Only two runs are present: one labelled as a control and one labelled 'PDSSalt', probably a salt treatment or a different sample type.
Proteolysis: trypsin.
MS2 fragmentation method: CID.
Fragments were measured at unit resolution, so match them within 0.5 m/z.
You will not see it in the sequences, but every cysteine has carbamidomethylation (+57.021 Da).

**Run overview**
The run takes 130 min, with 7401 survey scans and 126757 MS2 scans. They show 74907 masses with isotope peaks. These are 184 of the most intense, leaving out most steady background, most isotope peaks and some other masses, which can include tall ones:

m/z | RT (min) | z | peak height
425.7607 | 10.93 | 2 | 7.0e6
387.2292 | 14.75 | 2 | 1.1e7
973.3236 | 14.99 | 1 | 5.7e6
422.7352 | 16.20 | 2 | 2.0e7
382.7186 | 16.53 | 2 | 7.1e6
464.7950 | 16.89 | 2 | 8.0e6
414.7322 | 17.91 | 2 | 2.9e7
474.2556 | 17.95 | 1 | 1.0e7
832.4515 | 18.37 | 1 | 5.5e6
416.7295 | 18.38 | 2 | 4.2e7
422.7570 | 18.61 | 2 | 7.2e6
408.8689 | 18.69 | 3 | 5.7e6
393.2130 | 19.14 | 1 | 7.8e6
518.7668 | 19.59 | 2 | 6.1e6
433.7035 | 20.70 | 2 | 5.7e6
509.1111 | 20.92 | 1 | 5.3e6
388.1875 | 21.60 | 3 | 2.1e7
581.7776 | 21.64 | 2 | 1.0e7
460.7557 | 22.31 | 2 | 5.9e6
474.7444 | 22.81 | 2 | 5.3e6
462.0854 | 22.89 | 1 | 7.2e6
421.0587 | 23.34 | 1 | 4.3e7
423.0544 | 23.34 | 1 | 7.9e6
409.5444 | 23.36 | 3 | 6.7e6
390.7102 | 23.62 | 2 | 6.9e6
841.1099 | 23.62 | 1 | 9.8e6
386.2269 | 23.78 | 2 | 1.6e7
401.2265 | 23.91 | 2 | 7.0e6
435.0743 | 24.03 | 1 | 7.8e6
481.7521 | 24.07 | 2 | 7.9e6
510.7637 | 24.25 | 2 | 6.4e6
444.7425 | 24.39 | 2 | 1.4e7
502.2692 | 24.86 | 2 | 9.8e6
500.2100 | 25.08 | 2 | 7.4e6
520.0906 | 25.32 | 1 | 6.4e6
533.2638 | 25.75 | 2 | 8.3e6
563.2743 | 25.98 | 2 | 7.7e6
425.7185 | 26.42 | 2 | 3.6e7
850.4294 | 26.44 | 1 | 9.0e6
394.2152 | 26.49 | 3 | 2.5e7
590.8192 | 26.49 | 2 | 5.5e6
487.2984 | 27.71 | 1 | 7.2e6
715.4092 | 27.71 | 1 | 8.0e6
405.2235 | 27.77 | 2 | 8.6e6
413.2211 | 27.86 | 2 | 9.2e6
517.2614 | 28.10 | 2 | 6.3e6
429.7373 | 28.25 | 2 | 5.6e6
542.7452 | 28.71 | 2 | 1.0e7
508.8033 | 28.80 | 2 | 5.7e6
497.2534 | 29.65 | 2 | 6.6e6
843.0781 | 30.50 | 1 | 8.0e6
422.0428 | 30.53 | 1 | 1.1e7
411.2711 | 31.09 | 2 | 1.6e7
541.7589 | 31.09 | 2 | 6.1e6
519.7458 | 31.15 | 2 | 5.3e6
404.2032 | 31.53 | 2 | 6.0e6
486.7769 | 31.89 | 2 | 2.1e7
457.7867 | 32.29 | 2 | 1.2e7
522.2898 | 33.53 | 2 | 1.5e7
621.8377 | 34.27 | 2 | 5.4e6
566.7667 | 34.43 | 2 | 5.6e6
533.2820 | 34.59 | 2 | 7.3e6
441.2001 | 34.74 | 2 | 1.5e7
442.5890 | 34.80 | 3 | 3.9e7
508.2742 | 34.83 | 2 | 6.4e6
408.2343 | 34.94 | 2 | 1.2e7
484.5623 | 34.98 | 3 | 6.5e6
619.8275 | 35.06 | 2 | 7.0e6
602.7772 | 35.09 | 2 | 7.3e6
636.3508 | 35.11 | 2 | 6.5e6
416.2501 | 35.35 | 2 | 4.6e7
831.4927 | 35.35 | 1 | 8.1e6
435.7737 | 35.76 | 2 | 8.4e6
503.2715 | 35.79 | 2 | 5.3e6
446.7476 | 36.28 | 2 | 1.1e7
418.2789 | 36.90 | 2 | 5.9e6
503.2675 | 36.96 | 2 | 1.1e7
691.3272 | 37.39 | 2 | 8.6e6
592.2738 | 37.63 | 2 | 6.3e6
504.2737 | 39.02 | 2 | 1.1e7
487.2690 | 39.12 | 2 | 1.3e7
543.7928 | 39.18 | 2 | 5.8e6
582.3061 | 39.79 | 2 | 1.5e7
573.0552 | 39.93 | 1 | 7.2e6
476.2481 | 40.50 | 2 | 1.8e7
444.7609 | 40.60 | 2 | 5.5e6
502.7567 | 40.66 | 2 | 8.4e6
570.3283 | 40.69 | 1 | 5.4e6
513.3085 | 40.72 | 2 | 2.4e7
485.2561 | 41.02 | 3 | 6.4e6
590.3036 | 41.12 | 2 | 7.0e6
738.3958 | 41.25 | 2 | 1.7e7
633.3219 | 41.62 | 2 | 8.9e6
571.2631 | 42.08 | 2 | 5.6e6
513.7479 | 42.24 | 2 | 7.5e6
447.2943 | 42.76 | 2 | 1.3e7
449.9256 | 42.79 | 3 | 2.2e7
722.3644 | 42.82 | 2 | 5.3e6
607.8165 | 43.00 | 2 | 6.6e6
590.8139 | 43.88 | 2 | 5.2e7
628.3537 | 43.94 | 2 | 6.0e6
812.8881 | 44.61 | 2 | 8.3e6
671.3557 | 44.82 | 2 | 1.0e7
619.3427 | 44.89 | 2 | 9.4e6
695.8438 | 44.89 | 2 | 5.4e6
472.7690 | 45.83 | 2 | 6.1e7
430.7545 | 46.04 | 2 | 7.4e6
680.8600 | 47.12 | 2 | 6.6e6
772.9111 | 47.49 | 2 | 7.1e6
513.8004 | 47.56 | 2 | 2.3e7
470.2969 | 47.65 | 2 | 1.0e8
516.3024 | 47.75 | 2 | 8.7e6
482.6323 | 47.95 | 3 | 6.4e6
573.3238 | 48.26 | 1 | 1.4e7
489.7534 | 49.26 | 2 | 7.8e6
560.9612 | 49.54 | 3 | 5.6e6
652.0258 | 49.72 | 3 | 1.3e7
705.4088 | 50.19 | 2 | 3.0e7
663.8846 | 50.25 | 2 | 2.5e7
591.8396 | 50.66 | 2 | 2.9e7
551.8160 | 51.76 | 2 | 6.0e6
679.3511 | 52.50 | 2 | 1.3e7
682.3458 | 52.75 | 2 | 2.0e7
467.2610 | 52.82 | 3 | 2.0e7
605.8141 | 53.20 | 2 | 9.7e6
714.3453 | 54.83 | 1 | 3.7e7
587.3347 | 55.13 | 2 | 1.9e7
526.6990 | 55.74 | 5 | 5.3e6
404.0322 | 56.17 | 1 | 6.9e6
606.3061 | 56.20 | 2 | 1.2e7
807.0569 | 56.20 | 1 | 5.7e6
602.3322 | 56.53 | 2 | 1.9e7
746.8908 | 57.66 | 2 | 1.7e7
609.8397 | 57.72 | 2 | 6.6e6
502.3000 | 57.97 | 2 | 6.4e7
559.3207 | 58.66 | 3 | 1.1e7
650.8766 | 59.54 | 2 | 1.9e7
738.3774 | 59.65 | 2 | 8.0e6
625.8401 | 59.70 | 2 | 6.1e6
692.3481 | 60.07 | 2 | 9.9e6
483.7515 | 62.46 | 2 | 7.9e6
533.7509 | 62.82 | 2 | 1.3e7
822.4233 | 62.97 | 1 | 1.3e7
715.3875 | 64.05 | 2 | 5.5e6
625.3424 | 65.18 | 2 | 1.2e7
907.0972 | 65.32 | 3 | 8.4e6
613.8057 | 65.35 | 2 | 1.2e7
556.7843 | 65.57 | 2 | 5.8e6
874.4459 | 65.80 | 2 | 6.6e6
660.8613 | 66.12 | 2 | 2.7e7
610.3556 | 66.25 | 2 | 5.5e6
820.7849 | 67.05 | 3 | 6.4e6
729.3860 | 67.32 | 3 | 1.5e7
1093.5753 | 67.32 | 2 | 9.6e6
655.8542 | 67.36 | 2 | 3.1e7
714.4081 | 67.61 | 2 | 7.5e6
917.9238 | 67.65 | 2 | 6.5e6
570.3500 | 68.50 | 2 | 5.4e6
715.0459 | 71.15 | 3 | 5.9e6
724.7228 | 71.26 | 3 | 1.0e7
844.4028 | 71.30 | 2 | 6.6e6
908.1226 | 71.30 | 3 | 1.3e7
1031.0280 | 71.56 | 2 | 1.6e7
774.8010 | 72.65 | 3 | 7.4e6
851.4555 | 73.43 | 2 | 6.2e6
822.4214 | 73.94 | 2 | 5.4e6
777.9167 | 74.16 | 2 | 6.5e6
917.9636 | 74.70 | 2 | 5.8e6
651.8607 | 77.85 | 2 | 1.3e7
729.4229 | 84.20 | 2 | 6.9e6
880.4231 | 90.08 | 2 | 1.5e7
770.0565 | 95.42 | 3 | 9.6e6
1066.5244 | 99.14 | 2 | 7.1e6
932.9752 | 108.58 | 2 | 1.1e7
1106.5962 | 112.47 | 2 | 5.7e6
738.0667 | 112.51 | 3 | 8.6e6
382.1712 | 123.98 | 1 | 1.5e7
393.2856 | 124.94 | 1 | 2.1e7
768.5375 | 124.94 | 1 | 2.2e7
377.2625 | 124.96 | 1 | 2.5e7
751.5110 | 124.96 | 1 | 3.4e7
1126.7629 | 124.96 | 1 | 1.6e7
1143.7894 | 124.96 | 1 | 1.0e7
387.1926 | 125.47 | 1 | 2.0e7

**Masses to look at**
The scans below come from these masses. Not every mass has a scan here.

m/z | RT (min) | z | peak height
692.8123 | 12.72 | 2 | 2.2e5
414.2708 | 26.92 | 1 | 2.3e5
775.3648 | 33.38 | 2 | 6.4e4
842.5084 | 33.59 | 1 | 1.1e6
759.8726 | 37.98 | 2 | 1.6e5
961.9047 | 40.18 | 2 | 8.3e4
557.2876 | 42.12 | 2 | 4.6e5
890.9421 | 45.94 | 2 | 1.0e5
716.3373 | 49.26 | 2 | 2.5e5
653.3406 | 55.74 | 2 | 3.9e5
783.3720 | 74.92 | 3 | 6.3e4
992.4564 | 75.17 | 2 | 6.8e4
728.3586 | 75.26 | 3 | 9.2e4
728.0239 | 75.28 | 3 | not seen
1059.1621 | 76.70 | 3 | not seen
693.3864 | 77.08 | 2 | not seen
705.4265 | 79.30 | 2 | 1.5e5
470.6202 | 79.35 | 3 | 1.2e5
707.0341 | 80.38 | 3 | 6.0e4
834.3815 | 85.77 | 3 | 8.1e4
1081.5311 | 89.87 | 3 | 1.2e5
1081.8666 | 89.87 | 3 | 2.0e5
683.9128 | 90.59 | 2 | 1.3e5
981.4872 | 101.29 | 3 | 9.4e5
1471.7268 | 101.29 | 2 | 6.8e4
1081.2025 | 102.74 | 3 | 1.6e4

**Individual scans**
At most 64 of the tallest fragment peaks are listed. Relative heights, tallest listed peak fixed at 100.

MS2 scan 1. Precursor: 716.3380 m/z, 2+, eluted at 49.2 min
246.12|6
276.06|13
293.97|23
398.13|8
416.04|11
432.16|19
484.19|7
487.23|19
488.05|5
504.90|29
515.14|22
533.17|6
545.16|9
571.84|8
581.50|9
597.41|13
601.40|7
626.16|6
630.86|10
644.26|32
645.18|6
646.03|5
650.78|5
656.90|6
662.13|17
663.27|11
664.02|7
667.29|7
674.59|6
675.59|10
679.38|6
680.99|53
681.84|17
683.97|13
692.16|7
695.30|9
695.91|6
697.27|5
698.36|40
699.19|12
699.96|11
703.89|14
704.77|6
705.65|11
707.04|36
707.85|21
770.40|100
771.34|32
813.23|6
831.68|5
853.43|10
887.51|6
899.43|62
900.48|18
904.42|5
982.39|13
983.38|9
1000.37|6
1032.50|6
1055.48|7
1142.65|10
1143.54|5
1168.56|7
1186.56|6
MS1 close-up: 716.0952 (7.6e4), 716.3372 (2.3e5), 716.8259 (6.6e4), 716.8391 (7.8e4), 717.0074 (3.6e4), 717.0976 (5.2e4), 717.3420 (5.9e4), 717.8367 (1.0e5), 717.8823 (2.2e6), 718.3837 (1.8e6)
Putative peptide: ECSGVEPQLWAR
Confidence: 0.99
Peak assignments:
246.12	y2
432.16	y3
545.16	y4
770.40	y6
899.43	y7
1055.48	y9
1142.65	y10
571.84	y10²⁺
533.17	b5
662.13	b6
1000.37	b9
1186.56	b10
416.04	b4-H2O
515.14	b5-H2O
644.26	b6-H2O
982.39	b9-H2O
1168.56	b10-H2O
707.04	precursor-H2O²⁺
645.18	b6-H2O 13C
771.34	y6 13C
900.48	y7 13C
1143.54	y10 13C

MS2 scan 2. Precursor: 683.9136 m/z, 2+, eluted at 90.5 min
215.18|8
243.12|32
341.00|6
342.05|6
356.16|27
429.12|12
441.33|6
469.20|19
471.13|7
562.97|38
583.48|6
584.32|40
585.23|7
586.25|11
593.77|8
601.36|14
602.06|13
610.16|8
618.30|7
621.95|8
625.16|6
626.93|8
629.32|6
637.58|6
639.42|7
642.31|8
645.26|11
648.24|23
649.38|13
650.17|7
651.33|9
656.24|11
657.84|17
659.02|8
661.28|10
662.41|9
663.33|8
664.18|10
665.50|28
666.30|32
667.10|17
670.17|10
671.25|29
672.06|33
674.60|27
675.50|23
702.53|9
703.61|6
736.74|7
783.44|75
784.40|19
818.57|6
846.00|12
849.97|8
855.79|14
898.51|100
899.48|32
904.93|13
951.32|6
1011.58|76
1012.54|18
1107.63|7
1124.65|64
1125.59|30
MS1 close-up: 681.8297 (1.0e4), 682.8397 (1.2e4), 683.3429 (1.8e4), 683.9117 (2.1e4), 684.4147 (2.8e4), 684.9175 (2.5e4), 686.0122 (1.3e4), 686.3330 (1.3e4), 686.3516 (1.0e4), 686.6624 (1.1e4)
Putative peptide: LEILDPLEAILK
Confidence: 0.99
Peak assignments:
783.44	y7
898.51	y8
1011.58	y9
1124.65	y10
562.97	y10²⁺
243.12	b2
356.16	b3
469.20	b4
584.32	b5
618.30	y11-H2O²⁺
215.18	a2
441.33	a4
585.23	b5 13C
784.40	y7 13C
899.48	y8 13C
1012.54	y9 13C
1125.59	y10 13C

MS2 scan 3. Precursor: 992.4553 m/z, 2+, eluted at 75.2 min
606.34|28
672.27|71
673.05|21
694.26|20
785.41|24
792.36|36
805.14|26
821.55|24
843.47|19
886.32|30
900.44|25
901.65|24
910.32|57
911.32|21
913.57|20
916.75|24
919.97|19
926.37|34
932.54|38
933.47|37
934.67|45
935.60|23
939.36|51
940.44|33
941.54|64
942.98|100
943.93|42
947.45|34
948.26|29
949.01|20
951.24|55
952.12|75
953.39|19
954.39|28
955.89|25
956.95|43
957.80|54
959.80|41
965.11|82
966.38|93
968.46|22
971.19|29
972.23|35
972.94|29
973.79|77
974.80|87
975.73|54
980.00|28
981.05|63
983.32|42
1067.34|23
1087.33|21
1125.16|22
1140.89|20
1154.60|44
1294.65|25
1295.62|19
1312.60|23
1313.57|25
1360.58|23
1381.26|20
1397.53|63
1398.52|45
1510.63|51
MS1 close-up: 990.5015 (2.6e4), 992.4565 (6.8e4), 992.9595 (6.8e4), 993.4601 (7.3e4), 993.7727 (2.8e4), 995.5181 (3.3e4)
Putative peptide: ESASVIDQSQFWTDWGK
Confidence: 0.90
Peak assignments:
606.34	y5
792.36	y6
939.36	y7
1067.34	y8
1154.60	y9
1397.53	y11
1510.63	y12
900.44	b9-NH3
1360.58	b12-H2O
983.32	precursor-H2O²⁺
940.44	y7 13C
1398.52	y11 13C

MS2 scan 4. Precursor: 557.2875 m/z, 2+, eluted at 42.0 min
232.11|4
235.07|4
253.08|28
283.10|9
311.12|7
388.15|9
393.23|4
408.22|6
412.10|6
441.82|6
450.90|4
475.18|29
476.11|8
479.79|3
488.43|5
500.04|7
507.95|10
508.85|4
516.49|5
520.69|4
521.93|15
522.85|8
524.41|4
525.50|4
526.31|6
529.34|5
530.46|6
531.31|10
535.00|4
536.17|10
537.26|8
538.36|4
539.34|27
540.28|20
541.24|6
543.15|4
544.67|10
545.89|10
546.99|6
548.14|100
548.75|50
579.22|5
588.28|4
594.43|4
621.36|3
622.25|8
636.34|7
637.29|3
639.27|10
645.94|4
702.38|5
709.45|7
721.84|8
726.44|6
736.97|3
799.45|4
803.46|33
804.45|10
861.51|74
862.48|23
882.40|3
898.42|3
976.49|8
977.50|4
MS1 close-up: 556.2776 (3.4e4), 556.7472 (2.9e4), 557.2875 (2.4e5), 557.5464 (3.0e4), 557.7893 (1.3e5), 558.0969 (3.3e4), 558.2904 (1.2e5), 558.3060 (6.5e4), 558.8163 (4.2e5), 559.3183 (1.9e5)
Putative peptide: FYTNISGVGR
Confidence: 0.99
Peak assignments:
232.11	y2
388.15	y4
475.18	y5
588.28	y6
702.38	y7
803.46	y8
311.12	b2
412.10	b3
526.31	b4
639.27	b5
726.44	b6
882.40	b8
621.36	b5-H2O
622.25	b5-NH3
283.10	a2
548.14	precursor-H2O²⁺
476.11	y5 13C
804.45	y8 13C

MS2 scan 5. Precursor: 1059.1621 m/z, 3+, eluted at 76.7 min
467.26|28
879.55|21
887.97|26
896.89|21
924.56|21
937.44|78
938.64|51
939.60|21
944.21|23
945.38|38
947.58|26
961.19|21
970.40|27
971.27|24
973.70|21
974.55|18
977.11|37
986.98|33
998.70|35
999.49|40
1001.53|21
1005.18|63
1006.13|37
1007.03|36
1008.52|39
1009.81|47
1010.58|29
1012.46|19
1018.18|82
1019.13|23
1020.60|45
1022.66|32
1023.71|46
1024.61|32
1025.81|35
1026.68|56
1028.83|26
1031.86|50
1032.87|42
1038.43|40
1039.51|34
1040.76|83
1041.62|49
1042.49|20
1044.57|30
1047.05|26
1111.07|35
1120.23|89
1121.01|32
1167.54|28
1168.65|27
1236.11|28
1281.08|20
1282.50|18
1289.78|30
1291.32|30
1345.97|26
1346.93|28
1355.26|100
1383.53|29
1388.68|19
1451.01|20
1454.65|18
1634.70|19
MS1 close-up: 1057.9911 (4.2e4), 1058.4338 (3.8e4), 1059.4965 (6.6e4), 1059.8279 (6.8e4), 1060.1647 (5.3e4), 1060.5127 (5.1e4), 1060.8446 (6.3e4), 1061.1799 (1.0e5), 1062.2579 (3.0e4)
Putative peptide: RPEEIGAGDQGIMFGYATDETPELMPLTH
Confidence: 0.90
Peak assignments:
467.26	y4
937.44	y8
1038.43	y9
1167.54	y10
1282.50	y11
1383.53	y12
1454.65	y13
977.11	y17²⁺
896.89	b17²⁺
947.58	b18²⁺
1005.18	b19²⁺
1120.23	b21²⁺
1289.78	b24²⁺
1355.26	b25²⁺
887.97	b17-H2O²⁺
1281.08	b24-NH3²⁺ or b24-H2O²⁺
938.64	y8 13C

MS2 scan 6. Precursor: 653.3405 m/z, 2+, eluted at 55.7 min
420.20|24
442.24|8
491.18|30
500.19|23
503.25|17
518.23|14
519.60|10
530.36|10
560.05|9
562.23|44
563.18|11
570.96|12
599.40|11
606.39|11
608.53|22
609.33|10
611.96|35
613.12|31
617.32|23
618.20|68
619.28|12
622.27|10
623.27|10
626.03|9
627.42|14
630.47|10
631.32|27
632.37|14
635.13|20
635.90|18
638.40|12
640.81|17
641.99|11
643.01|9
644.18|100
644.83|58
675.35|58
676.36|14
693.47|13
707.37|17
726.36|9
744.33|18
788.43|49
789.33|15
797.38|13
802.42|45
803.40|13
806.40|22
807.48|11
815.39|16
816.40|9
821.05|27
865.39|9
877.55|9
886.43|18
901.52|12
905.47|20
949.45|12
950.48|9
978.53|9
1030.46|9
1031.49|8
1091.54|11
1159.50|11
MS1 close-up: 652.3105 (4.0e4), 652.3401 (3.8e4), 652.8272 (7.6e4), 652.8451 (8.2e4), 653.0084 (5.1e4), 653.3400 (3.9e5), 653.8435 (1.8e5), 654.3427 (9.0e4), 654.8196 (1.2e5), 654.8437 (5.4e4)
Putative peptide: MGTDLLLAASGEK
Confidence: 0.99
Peak assignments:
420.20	y4
491.18	y5
562.23	y6
675.35	y7
788.43	y8
901.52	y9
518.23	b5
631.32	b6
744.33	b7
815.39	b8
886.43	b9
1030.46	b11
1159.50	b12
442.24	y9-H2O²⁺
500.19	b5-H2O
726.36	b7-H2O
797.38	b8-H2O
644.18	precursor-H2O²⁺
563.18	y6 13C
632.37	b6 13C
676.36	y7 13C
789.33	y8 13C
816.40	b8 13C

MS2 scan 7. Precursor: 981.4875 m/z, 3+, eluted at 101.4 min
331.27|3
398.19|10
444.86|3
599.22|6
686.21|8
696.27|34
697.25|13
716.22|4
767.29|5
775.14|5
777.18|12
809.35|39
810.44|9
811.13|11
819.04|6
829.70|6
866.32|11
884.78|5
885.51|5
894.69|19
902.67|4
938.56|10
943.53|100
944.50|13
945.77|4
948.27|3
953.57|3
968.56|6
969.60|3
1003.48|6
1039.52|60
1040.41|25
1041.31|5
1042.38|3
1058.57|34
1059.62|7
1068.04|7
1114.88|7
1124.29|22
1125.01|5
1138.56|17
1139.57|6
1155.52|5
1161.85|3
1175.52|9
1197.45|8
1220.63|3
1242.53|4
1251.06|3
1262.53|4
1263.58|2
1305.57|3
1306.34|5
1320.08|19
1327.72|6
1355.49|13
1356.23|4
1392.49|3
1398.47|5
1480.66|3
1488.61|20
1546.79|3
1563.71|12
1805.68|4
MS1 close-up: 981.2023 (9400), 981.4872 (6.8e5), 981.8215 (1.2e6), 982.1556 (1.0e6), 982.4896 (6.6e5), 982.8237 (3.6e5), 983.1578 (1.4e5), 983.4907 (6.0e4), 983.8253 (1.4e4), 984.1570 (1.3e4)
Putative peptide: GLN[Deamidated]GVPDIVECSFVQSTVTELPFFASK
Confidence: 0.90
Peak assignments:
599.22	y5
696.27	y6
809.35	y7
938.56	y8
1039.52	y9
1138.56	y10
777.18	y14²⁺
894.69	y16²⁺
1251.06	y22²⁺
767.29	b8
866.32	b9
1155.52	b11
1242.53	b12
1488.61	b14
1124.29	b21²⁺
1355.49	b25²⁺
885.51	y16-H2O²⁺
686.21	b13-H2O²⁺
943.53	b18-H2O²⁺
1058.57	b20-H2O²⁺
1320.08	b24²⁺ or y24-H2O²⁺
697.25	y6 13C
810.44	y7 13C
1040.41	y9 13C
1139.57	y10 13C

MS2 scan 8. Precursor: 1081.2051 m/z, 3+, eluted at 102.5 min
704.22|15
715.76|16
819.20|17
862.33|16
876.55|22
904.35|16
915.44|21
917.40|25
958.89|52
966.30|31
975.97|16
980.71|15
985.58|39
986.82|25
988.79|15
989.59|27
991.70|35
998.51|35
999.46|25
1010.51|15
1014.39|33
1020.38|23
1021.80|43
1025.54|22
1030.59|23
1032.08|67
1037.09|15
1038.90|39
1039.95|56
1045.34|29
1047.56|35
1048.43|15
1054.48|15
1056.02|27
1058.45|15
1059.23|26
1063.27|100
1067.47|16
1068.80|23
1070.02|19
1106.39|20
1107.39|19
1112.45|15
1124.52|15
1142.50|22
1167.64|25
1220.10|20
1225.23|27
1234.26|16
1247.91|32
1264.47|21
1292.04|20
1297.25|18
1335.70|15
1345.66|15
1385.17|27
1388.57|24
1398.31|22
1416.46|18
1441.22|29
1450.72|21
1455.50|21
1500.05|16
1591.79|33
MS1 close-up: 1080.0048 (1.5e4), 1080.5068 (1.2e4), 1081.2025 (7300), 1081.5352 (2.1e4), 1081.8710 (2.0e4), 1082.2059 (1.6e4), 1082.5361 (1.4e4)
Putative peptide: LIVPILQVMCPLLTETANEDEDSDLAADR
Confidence: 0.70
Peak assignments:
862.33	y8
991.70	y9
1106.39	y10
1297.25	y23²⁺
1167.64	b10
1591.79	b14
1068.80	b19²⁺
1247.91	b22²⁺
1441.22	b26²⁺
876.55	b8 or y16²⁺
989.59	y18²⁺ or b9-H2O

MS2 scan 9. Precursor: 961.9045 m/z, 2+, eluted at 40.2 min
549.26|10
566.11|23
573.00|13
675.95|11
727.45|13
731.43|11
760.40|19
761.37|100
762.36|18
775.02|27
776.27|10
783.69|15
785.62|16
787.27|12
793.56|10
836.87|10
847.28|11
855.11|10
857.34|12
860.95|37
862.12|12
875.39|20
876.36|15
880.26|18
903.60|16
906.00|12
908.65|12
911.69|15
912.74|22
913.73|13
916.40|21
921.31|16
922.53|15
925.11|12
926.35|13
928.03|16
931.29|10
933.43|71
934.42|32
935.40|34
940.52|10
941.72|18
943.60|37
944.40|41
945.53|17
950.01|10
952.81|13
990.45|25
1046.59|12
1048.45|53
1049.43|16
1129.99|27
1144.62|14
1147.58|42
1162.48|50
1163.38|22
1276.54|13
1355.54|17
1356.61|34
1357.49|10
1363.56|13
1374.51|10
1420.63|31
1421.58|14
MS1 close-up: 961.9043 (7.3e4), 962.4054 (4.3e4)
Putative peptide: AMGDGAGSEVDGDPDLSSSR
Confidence: 0.99
Peak assignments:
549.26	y5
761.37	y7
933.43	y9
1048.45	y10
1147.58	y11
1276.54	y12
1363.56	y13
1420.63	y14
775.02	y16²⁺
860.95	y18²⁺
776.27	b9
875.39	b10
990.45	b11
1162.48	b13
1374.51	b15
916.40	y9-NH3
857.34	b10-H2O
1356.61	b15-H2O
952.81	precursor-H2O²⁺
762.36	y7 13C
934.42	y9 13C
1049.43	y10 13C
1163.38	b13 13C
1357.49	b15-H2O 13C
1421.58	y14 13C

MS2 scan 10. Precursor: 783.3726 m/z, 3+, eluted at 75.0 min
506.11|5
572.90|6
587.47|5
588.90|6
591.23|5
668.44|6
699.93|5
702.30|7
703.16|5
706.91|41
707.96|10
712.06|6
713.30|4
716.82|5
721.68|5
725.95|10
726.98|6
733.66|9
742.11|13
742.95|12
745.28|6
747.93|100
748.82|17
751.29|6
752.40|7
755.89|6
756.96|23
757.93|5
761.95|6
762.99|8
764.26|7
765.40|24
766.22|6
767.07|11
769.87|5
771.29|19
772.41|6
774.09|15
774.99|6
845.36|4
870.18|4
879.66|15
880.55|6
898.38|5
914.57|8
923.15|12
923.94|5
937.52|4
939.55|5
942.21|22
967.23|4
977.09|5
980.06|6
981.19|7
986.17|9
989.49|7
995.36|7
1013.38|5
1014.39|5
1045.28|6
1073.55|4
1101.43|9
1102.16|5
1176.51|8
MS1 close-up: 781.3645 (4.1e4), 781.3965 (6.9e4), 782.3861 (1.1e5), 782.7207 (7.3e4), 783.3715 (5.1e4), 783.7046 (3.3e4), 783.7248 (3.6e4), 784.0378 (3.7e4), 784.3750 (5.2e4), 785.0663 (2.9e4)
Putative peptide: KVDYPLELDVYDFCSDELK
Confidence: 0.99
Peak assignments:
591.23	y5
751.29	y6
898.38	y7
1013.38	y8
1176.51	y9
588.90	y9²⁺
752.40	y12²⁺
506.11	b4
845.36	b7
1073.55	b9
725.95	b12²⁺
879.66	b14²⁺
923.15	b15²⁺
1101.43	b18²⁺ or y18-H2O²⁺

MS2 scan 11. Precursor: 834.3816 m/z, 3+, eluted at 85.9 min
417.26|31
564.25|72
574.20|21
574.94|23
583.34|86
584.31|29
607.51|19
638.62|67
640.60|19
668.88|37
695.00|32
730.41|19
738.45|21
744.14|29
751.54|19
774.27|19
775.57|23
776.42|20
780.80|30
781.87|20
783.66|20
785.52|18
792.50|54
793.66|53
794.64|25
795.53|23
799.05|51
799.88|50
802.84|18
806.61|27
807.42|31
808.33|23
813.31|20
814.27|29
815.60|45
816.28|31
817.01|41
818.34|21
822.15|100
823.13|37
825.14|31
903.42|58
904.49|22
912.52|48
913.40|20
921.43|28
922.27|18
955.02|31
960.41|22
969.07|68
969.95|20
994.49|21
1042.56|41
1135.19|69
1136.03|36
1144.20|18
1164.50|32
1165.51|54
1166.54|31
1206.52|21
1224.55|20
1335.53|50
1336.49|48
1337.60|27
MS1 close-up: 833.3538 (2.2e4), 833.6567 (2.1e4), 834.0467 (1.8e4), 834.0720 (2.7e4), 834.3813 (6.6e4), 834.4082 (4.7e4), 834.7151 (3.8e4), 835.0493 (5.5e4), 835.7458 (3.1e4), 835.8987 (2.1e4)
Putative peptide: AAAGGGGAGGFEGGFGNPFEDIFNAGR isolated at M+1
Confidence: 0.90
Peak assignments:
417.26	y4
564.25	y5
792.50	y7
921.43	y8
1165.51	y10
994.49	y19²⁺
1144.20	y24²⁺
774.27	b11
960.41	b13
1164.50	b15
1335.53	b17
912.52	b21²⁺
969.07	b22²⁺
1042.56	b23²⁺
1135.19	b25²⁺
903.42	b12 or b21-H2O²⁺
922.27	y8 13C
1166.54	y10 13C
1336.49	b17 13C

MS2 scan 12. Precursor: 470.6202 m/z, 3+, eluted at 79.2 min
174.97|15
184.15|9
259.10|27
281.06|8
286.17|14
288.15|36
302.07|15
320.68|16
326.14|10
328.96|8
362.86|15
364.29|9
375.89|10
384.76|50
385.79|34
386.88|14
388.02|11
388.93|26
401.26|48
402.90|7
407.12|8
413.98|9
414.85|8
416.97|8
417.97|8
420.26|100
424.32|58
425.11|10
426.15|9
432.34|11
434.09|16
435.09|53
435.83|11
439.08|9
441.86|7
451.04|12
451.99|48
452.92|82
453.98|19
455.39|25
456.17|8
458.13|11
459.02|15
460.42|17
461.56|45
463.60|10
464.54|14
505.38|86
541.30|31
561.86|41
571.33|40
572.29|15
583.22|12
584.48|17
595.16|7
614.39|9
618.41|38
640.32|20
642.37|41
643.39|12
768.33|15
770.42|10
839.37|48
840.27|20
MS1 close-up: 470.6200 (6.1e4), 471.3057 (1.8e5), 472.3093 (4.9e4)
Putative peptide: LENALVQAVALLR
Confidence: 0.99
Peak assignments:
174.97	y1
288.15	y2
401.26	y3
571.33	y5
286.17	y5²⁺
642.37	y6
770.42	y7
435.09	y8²⁺
584.48	y11²⁺
541.30	b5
640.32	b6
320.68	b6²⁺
768.33	b7
384.76	b7²⁺
839.37	b8
420.26	b8²⁺
505.38	b10²⁺
561.86	b11²⁺
618.41	b12²⁺
572.29	y5 13C
643.39	y6 13C
840.27	b8 13C

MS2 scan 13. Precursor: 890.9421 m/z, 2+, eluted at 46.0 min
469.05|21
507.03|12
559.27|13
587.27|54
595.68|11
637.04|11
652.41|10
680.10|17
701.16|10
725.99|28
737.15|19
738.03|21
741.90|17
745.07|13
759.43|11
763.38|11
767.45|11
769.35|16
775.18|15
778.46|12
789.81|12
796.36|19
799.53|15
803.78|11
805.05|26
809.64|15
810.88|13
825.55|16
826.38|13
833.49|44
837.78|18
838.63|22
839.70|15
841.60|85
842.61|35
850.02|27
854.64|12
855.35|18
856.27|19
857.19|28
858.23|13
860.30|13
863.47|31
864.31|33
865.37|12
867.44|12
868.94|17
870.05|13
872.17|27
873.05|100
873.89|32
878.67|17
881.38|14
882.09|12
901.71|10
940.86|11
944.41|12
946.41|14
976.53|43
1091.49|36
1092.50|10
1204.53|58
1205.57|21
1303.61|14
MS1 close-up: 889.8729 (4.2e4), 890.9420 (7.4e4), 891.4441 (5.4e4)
Putative peptide: GSVSFVIDCTKPVEDK
Confidence: 0.90
Peak assignments:
587.27	y5
976.53	y8
1091.49	y9
1204.53	y10
1303.61	y11
652.41	y11²⁺
725.99	y12²⁺
769.35	y13²⁺
559.27	b6-H2O
882.09	precursor-H2O²⁺
1092.50	y9 13C
1205.57	y10 13C

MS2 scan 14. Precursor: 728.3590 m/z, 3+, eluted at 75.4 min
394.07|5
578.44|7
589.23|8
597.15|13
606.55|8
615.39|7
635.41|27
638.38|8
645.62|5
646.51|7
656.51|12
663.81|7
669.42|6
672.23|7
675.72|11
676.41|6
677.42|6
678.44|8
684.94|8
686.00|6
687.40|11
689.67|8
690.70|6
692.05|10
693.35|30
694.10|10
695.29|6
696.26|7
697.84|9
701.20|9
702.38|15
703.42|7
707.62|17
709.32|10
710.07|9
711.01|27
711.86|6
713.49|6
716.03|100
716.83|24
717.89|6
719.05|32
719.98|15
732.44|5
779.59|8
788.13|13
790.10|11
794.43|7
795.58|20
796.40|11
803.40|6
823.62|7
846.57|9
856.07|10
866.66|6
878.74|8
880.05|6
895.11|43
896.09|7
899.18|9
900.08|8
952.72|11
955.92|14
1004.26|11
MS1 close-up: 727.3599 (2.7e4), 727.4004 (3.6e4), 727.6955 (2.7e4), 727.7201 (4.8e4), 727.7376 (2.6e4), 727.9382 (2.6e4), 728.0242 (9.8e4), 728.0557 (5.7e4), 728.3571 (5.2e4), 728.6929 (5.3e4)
Putative peptide: YDDPLDPAGCVLDLAAIHAR isolated at M+1
Confidence: 0.90
Peak assignments:
638.38	y6
866.66	y8
732.44	y14²⁺
790.10	y15²⁺
846.57	y16²⁺
895.11	y17²⁺
597.15	y17³⁺
952.72	y18²⁺
394.07	b3
719.05	b6
716.03	b13²⁺
701.20	b6-H2O
719.98	b6 13C

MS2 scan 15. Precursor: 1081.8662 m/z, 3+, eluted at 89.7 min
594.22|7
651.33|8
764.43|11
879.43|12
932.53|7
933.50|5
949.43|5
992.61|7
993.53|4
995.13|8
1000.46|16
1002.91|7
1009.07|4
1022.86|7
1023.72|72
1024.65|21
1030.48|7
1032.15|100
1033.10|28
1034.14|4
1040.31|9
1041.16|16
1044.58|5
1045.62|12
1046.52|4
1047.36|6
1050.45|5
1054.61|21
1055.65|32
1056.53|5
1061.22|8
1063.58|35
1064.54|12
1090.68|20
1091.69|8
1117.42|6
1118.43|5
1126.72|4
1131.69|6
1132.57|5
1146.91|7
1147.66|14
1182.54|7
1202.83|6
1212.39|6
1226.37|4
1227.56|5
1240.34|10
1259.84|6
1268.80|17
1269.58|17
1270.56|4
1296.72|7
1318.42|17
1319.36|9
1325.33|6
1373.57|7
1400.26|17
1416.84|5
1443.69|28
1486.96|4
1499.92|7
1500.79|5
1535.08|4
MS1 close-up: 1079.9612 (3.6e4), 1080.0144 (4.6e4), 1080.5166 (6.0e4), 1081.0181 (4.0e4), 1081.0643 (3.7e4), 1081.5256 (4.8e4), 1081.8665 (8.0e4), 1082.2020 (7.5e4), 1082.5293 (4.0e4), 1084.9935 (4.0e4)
Putative peptide: MLISYVDQLPTGDEHGLFYALDLGGTNFR isolated at M+1
Confidence: 0.90
Alternative assignments: MLISYVDQ[Deamidated]LPTGDEHGLFYALDLGGTNFR (0.10)
Peak assignments (top candidate):
594.22	y5
651.33	y6
764.43	y7
879.43	y8
992.61	y9
1268.80	y23²⁺
1318.42	y24²⁺
1443.69	y26²⁺
1499.92	y27²⁺
1009.07	b18²⁺
1182.54	b21²⁺
1240.34	b22²⁺
1296.72	b23²⁺
1325.33	b24²⁺
932.53	b8-H2O
1045.62	b9-H2O or y10-H2O
1063.58	y10 or b9
1090.68	y20²⁺ or b19²⁺
993.53	y9 13C

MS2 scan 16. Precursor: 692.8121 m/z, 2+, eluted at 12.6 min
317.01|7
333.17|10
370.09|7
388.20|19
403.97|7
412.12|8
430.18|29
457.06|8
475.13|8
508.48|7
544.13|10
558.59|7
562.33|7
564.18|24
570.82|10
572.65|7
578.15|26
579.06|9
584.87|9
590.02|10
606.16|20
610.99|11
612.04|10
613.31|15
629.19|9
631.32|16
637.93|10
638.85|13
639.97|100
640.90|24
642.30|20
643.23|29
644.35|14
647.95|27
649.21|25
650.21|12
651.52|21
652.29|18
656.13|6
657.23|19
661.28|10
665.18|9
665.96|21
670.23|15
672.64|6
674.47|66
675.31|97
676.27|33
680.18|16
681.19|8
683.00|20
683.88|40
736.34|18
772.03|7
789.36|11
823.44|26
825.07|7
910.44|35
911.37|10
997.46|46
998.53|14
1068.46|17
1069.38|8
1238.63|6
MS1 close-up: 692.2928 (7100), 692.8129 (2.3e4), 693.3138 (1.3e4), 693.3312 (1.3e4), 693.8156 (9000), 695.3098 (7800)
Putative peptide: SSAAASSSSASSAADK
Confidence: 0.99
Peak assignments:
333.17	y3
578.15	y6
823.44	y9
910.44	y10
997.46	y11
1068.46	y12
317.01	b4
388.20	b5
475.13	b6
562.33	b7
1238.63	b15
370.09	b5-H2O
457.06	b6-H2O
789.36	b10-H2O
631.32	b8-H2O or y7-H2O
736.34	y8 or b9
683.88	precursor-H2O²⁺
579.06	y6 13C
911.37	y10 13C
998.53	y11 13C
1069.38	y12 13C

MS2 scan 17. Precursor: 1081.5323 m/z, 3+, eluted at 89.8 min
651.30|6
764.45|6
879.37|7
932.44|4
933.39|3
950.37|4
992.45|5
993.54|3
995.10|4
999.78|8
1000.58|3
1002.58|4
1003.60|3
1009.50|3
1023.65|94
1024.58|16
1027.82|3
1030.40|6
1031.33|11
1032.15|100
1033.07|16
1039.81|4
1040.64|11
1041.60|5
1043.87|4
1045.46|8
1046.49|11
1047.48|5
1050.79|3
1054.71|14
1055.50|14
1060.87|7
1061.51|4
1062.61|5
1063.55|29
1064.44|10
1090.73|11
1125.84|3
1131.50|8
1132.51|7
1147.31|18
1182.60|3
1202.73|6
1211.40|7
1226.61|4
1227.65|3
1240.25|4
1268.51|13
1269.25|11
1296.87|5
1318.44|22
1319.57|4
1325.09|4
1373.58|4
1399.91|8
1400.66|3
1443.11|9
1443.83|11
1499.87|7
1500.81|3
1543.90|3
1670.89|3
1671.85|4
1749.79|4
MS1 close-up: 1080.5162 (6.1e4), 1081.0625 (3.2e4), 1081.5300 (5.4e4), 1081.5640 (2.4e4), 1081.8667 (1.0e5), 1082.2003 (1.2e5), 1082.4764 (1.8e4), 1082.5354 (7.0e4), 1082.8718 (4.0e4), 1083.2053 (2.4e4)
Putative peptide: MLISYVDQLPTGDEHGLFYALDLGGTNFR
Confidence: 0.99
Peak assignments:
651.30	y6
764.45	y7
992.45	y9
1226.61	y11
1373.58	y12
1543.90	y14
1147.31	y21²⁺
1268.51	y23²⁺
1399.91	y25²⁺
1443.11	y26²⁺
1499.87	y27²⁺
950.37	b8
1182.60	b21²⁺
1240.25	b22²⁺
1296.87	b23²⁺
1325.09	b24²⁺
1023.65	b28³⁺
1032.15	y28-H2O³⁺
932.44	b8-H2O
1045.46	b9-H2O or y10-H2O
1046.49	b9-NH3 or y10-NH3
1063.55	y10 or b9
1090.73	y20²⁺ or b19²⁺
1318.44	y24²⁺ or b12
993.54	y9 13C
1227.65	y11 13C

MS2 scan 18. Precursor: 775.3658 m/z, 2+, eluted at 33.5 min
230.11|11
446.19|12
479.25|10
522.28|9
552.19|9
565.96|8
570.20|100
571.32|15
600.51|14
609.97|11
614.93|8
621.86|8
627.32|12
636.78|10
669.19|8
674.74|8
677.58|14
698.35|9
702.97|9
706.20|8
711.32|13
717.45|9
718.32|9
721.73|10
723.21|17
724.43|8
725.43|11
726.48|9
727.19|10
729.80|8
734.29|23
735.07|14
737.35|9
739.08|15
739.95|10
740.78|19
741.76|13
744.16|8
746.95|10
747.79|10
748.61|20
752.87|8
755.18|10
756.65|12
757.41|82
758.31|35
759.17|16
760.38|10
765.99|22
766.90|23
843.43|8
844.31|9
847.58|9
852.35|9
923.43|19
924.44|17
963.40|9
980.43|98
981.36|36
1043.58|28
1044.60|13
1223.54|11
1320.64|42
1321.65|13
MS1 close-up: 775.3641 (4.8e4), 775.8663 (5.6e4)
Putative peptide: QVVADNPQQPDGAPN
Confidence: 0.90
Peak assignments:
230.11	y2
570.20	y6
698.35	y7
923.43	y9
1223.54	y12
627.32	b6
852.35	b8
980.43	b9
1320.64	b13
552.19	y6-H2O
706.20	b7-H2O
963.40	b9-NH3
571.32	y6 13C
981.36	b9 13C
1321.65	b13 13C

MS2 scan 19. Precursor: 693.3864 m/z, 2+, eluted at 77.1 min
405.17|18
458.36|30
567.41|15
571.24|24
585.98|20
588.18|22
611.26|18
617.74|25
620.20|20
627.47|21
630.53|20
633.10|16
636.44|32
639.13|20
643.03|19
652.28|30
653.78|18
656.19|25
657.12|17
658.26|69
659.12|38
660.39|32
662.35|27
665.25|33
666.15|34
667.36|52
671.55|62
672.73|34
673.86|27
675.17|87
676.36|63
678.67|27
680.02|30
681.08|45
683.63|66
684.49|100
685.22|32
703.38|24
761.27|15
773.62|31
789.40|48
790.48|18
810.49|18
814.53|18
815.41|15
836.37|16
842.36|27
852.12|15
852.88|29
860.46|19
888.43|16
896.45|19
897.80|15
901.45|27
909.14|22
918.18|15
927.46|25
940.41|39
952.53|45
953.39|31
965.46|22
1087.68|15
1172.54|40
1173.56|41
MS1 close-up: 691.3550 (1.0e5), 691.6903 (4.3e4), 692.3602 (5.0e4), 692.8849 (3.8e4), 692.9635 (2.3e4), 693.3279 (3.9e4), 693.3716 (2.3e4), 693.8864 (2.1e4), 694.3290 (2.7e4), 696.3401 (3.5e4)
Putative peptide: VLGYYSMIGLLR isolated at M+1
Confidence: 0.99
Peak assignments:
458.36	y4
571.24	y5
789.40	y7
952.53	y8
1172.54	y10
814.53	b7
927.46	b8
405.17	a4
683.63	precursor-H2O²⁺
790.48	y7 13C
953.39	y8 13C

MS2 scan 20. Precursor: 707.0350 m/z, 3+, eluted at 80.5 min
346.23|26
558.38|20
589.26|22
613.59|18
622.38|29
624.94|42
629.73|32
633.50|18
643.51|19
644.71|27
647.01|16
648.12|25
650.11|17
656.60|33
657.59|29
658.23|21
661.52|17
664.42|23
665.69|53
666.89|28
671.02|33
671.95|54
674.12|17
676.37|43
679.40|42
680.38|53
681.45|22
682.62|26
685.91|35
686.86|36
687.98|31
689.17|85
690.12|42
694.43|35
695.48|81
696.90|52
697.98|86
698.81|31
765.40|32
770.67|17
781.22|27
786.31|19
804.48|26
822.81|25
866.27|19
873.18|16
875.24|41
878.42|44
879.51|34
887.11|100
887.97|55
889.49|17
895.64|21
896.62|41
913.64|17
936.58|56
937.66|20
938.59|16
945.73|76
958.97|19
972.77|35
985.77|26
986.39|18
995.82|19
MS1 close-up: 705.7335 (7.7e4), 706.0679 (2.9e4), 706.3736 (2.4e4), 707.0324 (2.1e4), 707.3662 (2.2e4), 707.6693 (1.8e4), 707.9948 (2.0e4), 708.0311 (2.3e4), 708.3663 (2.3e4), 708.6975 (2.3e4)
Putative peptide: VFVPTDTELLQAQSDLWR isolated at M+1
Confidence: 0.99
Peak assignments:
589.26	y4
676.37	y5
804.48	y6
875.24	y7
887.11	y15²⁺
936.58	y16²⁺
346.23	b3
889.49	b8
558.38	b10²⁺
622.38	b11²⁺
765.40	b14²⁺
822.81	b15²⁺
972.77	b17²⁺
786.31	y6-H2O
986.39	y8-NH3
658.23	b12²⁺ or y5-H2O

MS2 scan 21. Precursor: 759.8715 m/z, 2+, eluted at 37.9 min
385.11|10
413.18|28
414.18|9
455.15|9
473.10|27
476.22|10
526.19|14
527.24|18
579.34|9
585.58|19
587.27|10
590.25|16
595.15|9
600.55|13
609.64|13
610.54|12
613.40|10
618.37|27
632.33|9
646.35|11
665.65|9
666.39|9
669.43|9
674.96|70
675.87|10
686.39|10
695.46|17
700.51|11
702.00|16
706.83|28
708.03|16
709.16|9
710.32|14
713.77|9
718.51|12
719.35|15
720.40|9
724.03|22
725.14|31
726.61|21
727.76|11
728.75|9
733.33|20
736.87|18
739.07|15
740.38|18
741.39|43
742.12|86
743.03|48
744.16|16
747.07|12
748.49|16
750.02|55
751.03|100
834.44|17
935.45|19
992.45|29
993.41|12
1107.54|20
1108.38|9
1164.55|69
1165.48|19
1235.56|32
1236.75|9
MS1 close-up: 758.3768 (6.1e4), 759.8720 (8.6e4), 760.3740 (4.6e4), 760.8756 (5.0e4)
Putative peptide: VAIAGN[Deamidated]GTDENSLTR
Confidence: 0.98
Peak assignments:
476.22	y4
590.25	y5
719.35	y6
834.44	y7
935.45	y8
992.45	y9
1107.54	y10
1164.55	y11
1235.56	y12
618.37	y12²⁺
674.96	y13²⁺
710.32	y14²⁺
527.24	b6
751.03	precursor-H2O²⁺
720.40	y6 13C
993.41	y9 13C
1108.38	y10 13C
1165.48	y11 13C
1236.75	y12 13C

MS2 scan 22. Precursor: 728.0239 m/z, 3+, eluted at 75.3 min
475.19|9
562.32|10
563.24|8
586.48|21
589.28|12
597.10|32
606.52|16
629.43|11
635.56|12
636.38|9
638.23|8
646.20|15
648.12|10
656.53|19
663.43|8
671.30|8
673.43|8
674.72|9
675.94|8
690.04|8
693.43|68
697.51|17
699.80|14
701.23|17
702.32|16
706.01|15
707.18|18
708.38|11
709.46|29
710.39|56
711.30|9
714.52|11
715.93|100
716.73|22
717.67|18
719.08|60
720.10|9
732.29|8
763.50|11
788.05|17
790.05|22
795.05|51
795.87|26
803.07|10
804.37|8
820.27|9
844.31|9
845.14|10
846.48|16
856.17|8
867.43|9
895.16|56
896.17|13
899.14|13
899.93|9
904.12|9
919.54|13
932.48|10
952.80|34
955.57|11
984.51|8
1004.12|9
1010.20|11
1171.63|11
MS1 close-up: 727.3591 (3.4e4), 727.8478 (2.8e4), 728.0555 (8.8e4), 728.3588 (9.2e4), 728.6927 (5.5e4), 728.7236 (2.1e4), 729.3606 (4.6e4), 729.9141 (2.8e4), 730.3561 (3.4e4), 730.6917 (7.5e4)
Putative peptide: YDDPLDPAGCVLDLAAIHAR
Confidence: 0.90
Peak assignments:
638.23	y6
732.29	y14²⁺
790.05	y15²⁺
846.48	y16²⁺
895.16	y17²⁺
597.10	y17³⁺
952.80	y18²⁺
1010.20	y19²⁺
719.08	b6
701.23	b6-H2O
720.10	b6 13C

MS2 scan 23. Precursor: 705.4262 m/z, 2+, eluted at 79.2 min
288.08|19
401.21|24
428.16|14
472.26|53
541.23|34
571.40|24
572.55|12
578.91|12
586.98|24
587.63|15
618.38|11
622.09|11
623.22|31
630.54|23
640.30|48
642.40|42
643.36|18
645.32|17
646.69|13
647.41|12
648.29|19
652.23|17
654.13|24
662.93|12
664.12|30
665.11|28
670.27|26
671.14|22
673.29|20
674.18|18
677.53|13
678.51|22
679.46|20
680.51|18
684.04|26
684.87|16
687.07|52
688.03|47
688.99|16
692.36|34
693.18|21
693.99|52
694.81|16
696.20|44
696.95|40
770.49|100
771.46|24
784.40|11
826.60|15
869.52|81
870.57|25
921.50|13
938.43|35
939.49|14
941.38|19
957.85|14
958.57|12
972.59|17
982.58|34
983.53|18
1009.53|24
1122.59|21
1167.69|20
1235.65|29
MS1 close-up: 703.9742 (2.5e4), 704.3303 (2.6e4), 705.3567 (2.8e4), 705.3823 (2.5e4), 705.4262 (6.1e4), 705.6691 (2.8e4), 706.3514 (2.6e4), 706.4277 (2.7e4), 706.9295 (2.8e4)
The same neutral mass as scan 12, at another charge and at about the same time. The peaks in common include that scan's b5, b6, y2, y3, y5, y6 and y7.
Putative peptide: LENALVQAVALLR
Confidence: 0.99
Peak assignments:
288.08	y2
401.21	y3
472.26	y4
571.40	y5
642.40	y6
770.49	y7
869.52	y8
982.58	y9
1167.69	y11
428.16	b4
541.23	b5
640.30	b6
938.43	b9
1009.53	b10
1122.59	b11
1235.65	b12
921.50	b9-NH3
696.20	precursor-H2O²⁺
572.55	y5 13C
643.36	y6 13C
771.46	y7 13C
870.57	y8 13C
939.49	b9 13C
983.53	y9 13C

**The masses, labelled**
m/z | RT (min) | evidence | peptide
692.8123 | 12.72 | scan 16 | SSAAASSSSASSAADK
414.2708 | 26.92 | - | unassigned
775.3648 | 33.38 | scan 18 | QVVADNPQQPDGAPN
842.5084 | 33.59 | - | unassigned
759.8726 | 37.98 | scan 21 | VAIAGN[Deamidated]GTDENSLTR
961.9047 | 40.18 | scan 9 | AMGDGAGSEVDGDPDLSSSR
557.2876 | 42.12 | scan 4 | FYTNISGVGR
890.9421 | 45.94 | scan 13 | GSVSFVIDCTKPVEDK
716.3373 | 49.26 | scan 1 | ECSGVEPQLWAR
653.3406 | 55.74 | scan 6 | MGTDLLLAASGEK
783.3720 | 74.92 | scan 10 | KVDYPLELDVYDFCSDELK
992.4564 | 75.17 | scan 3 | ESASVIDQSQFWTDWGK
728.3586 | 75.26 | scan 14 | YDDPLDPAGCVLDLAAIHAR isolated at M+1
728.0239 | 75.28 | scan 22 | YDDPLDPAGCVLDLAAIHAR
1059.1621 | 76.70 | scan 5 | RPEEIGAGDQGIMFGYATDETPELMPLTH
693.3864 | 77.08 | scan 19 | VLGYYSMIGLLR isolated at M+1
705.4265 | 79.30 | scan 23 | LENALVQAVALLR
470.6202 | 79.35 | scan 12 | LENALVQAVALLR
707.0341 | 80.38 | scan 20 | VFVPTDTELLQAQSDLWR isolated at M+1
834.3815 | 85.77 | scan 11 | AAAGGGGAGGFEGGFGNPFEDIFNAGR isolated at M+1
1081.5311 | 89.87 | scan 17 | MLISYVDQLPTGDEHGLFYALDLGGTNFR
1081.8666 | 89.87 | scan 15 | MLISYVDQLPTGDEHGLFYALDLGGTNFR isolated at M+1
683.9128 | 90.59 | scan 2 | LEILDPLEAILK
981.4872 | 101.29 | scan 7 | GLN[Deamidated]GVPDIVECSFVQSTVTELPFFASK
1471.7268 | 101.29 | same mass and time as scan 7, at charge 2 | GLN[Deamidated]GVPDIVECSFVQSTVTELPFFASK
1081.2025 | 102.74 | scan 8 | LIVPILQVMCPLLTETANEDEDSDLAADR (uncertain)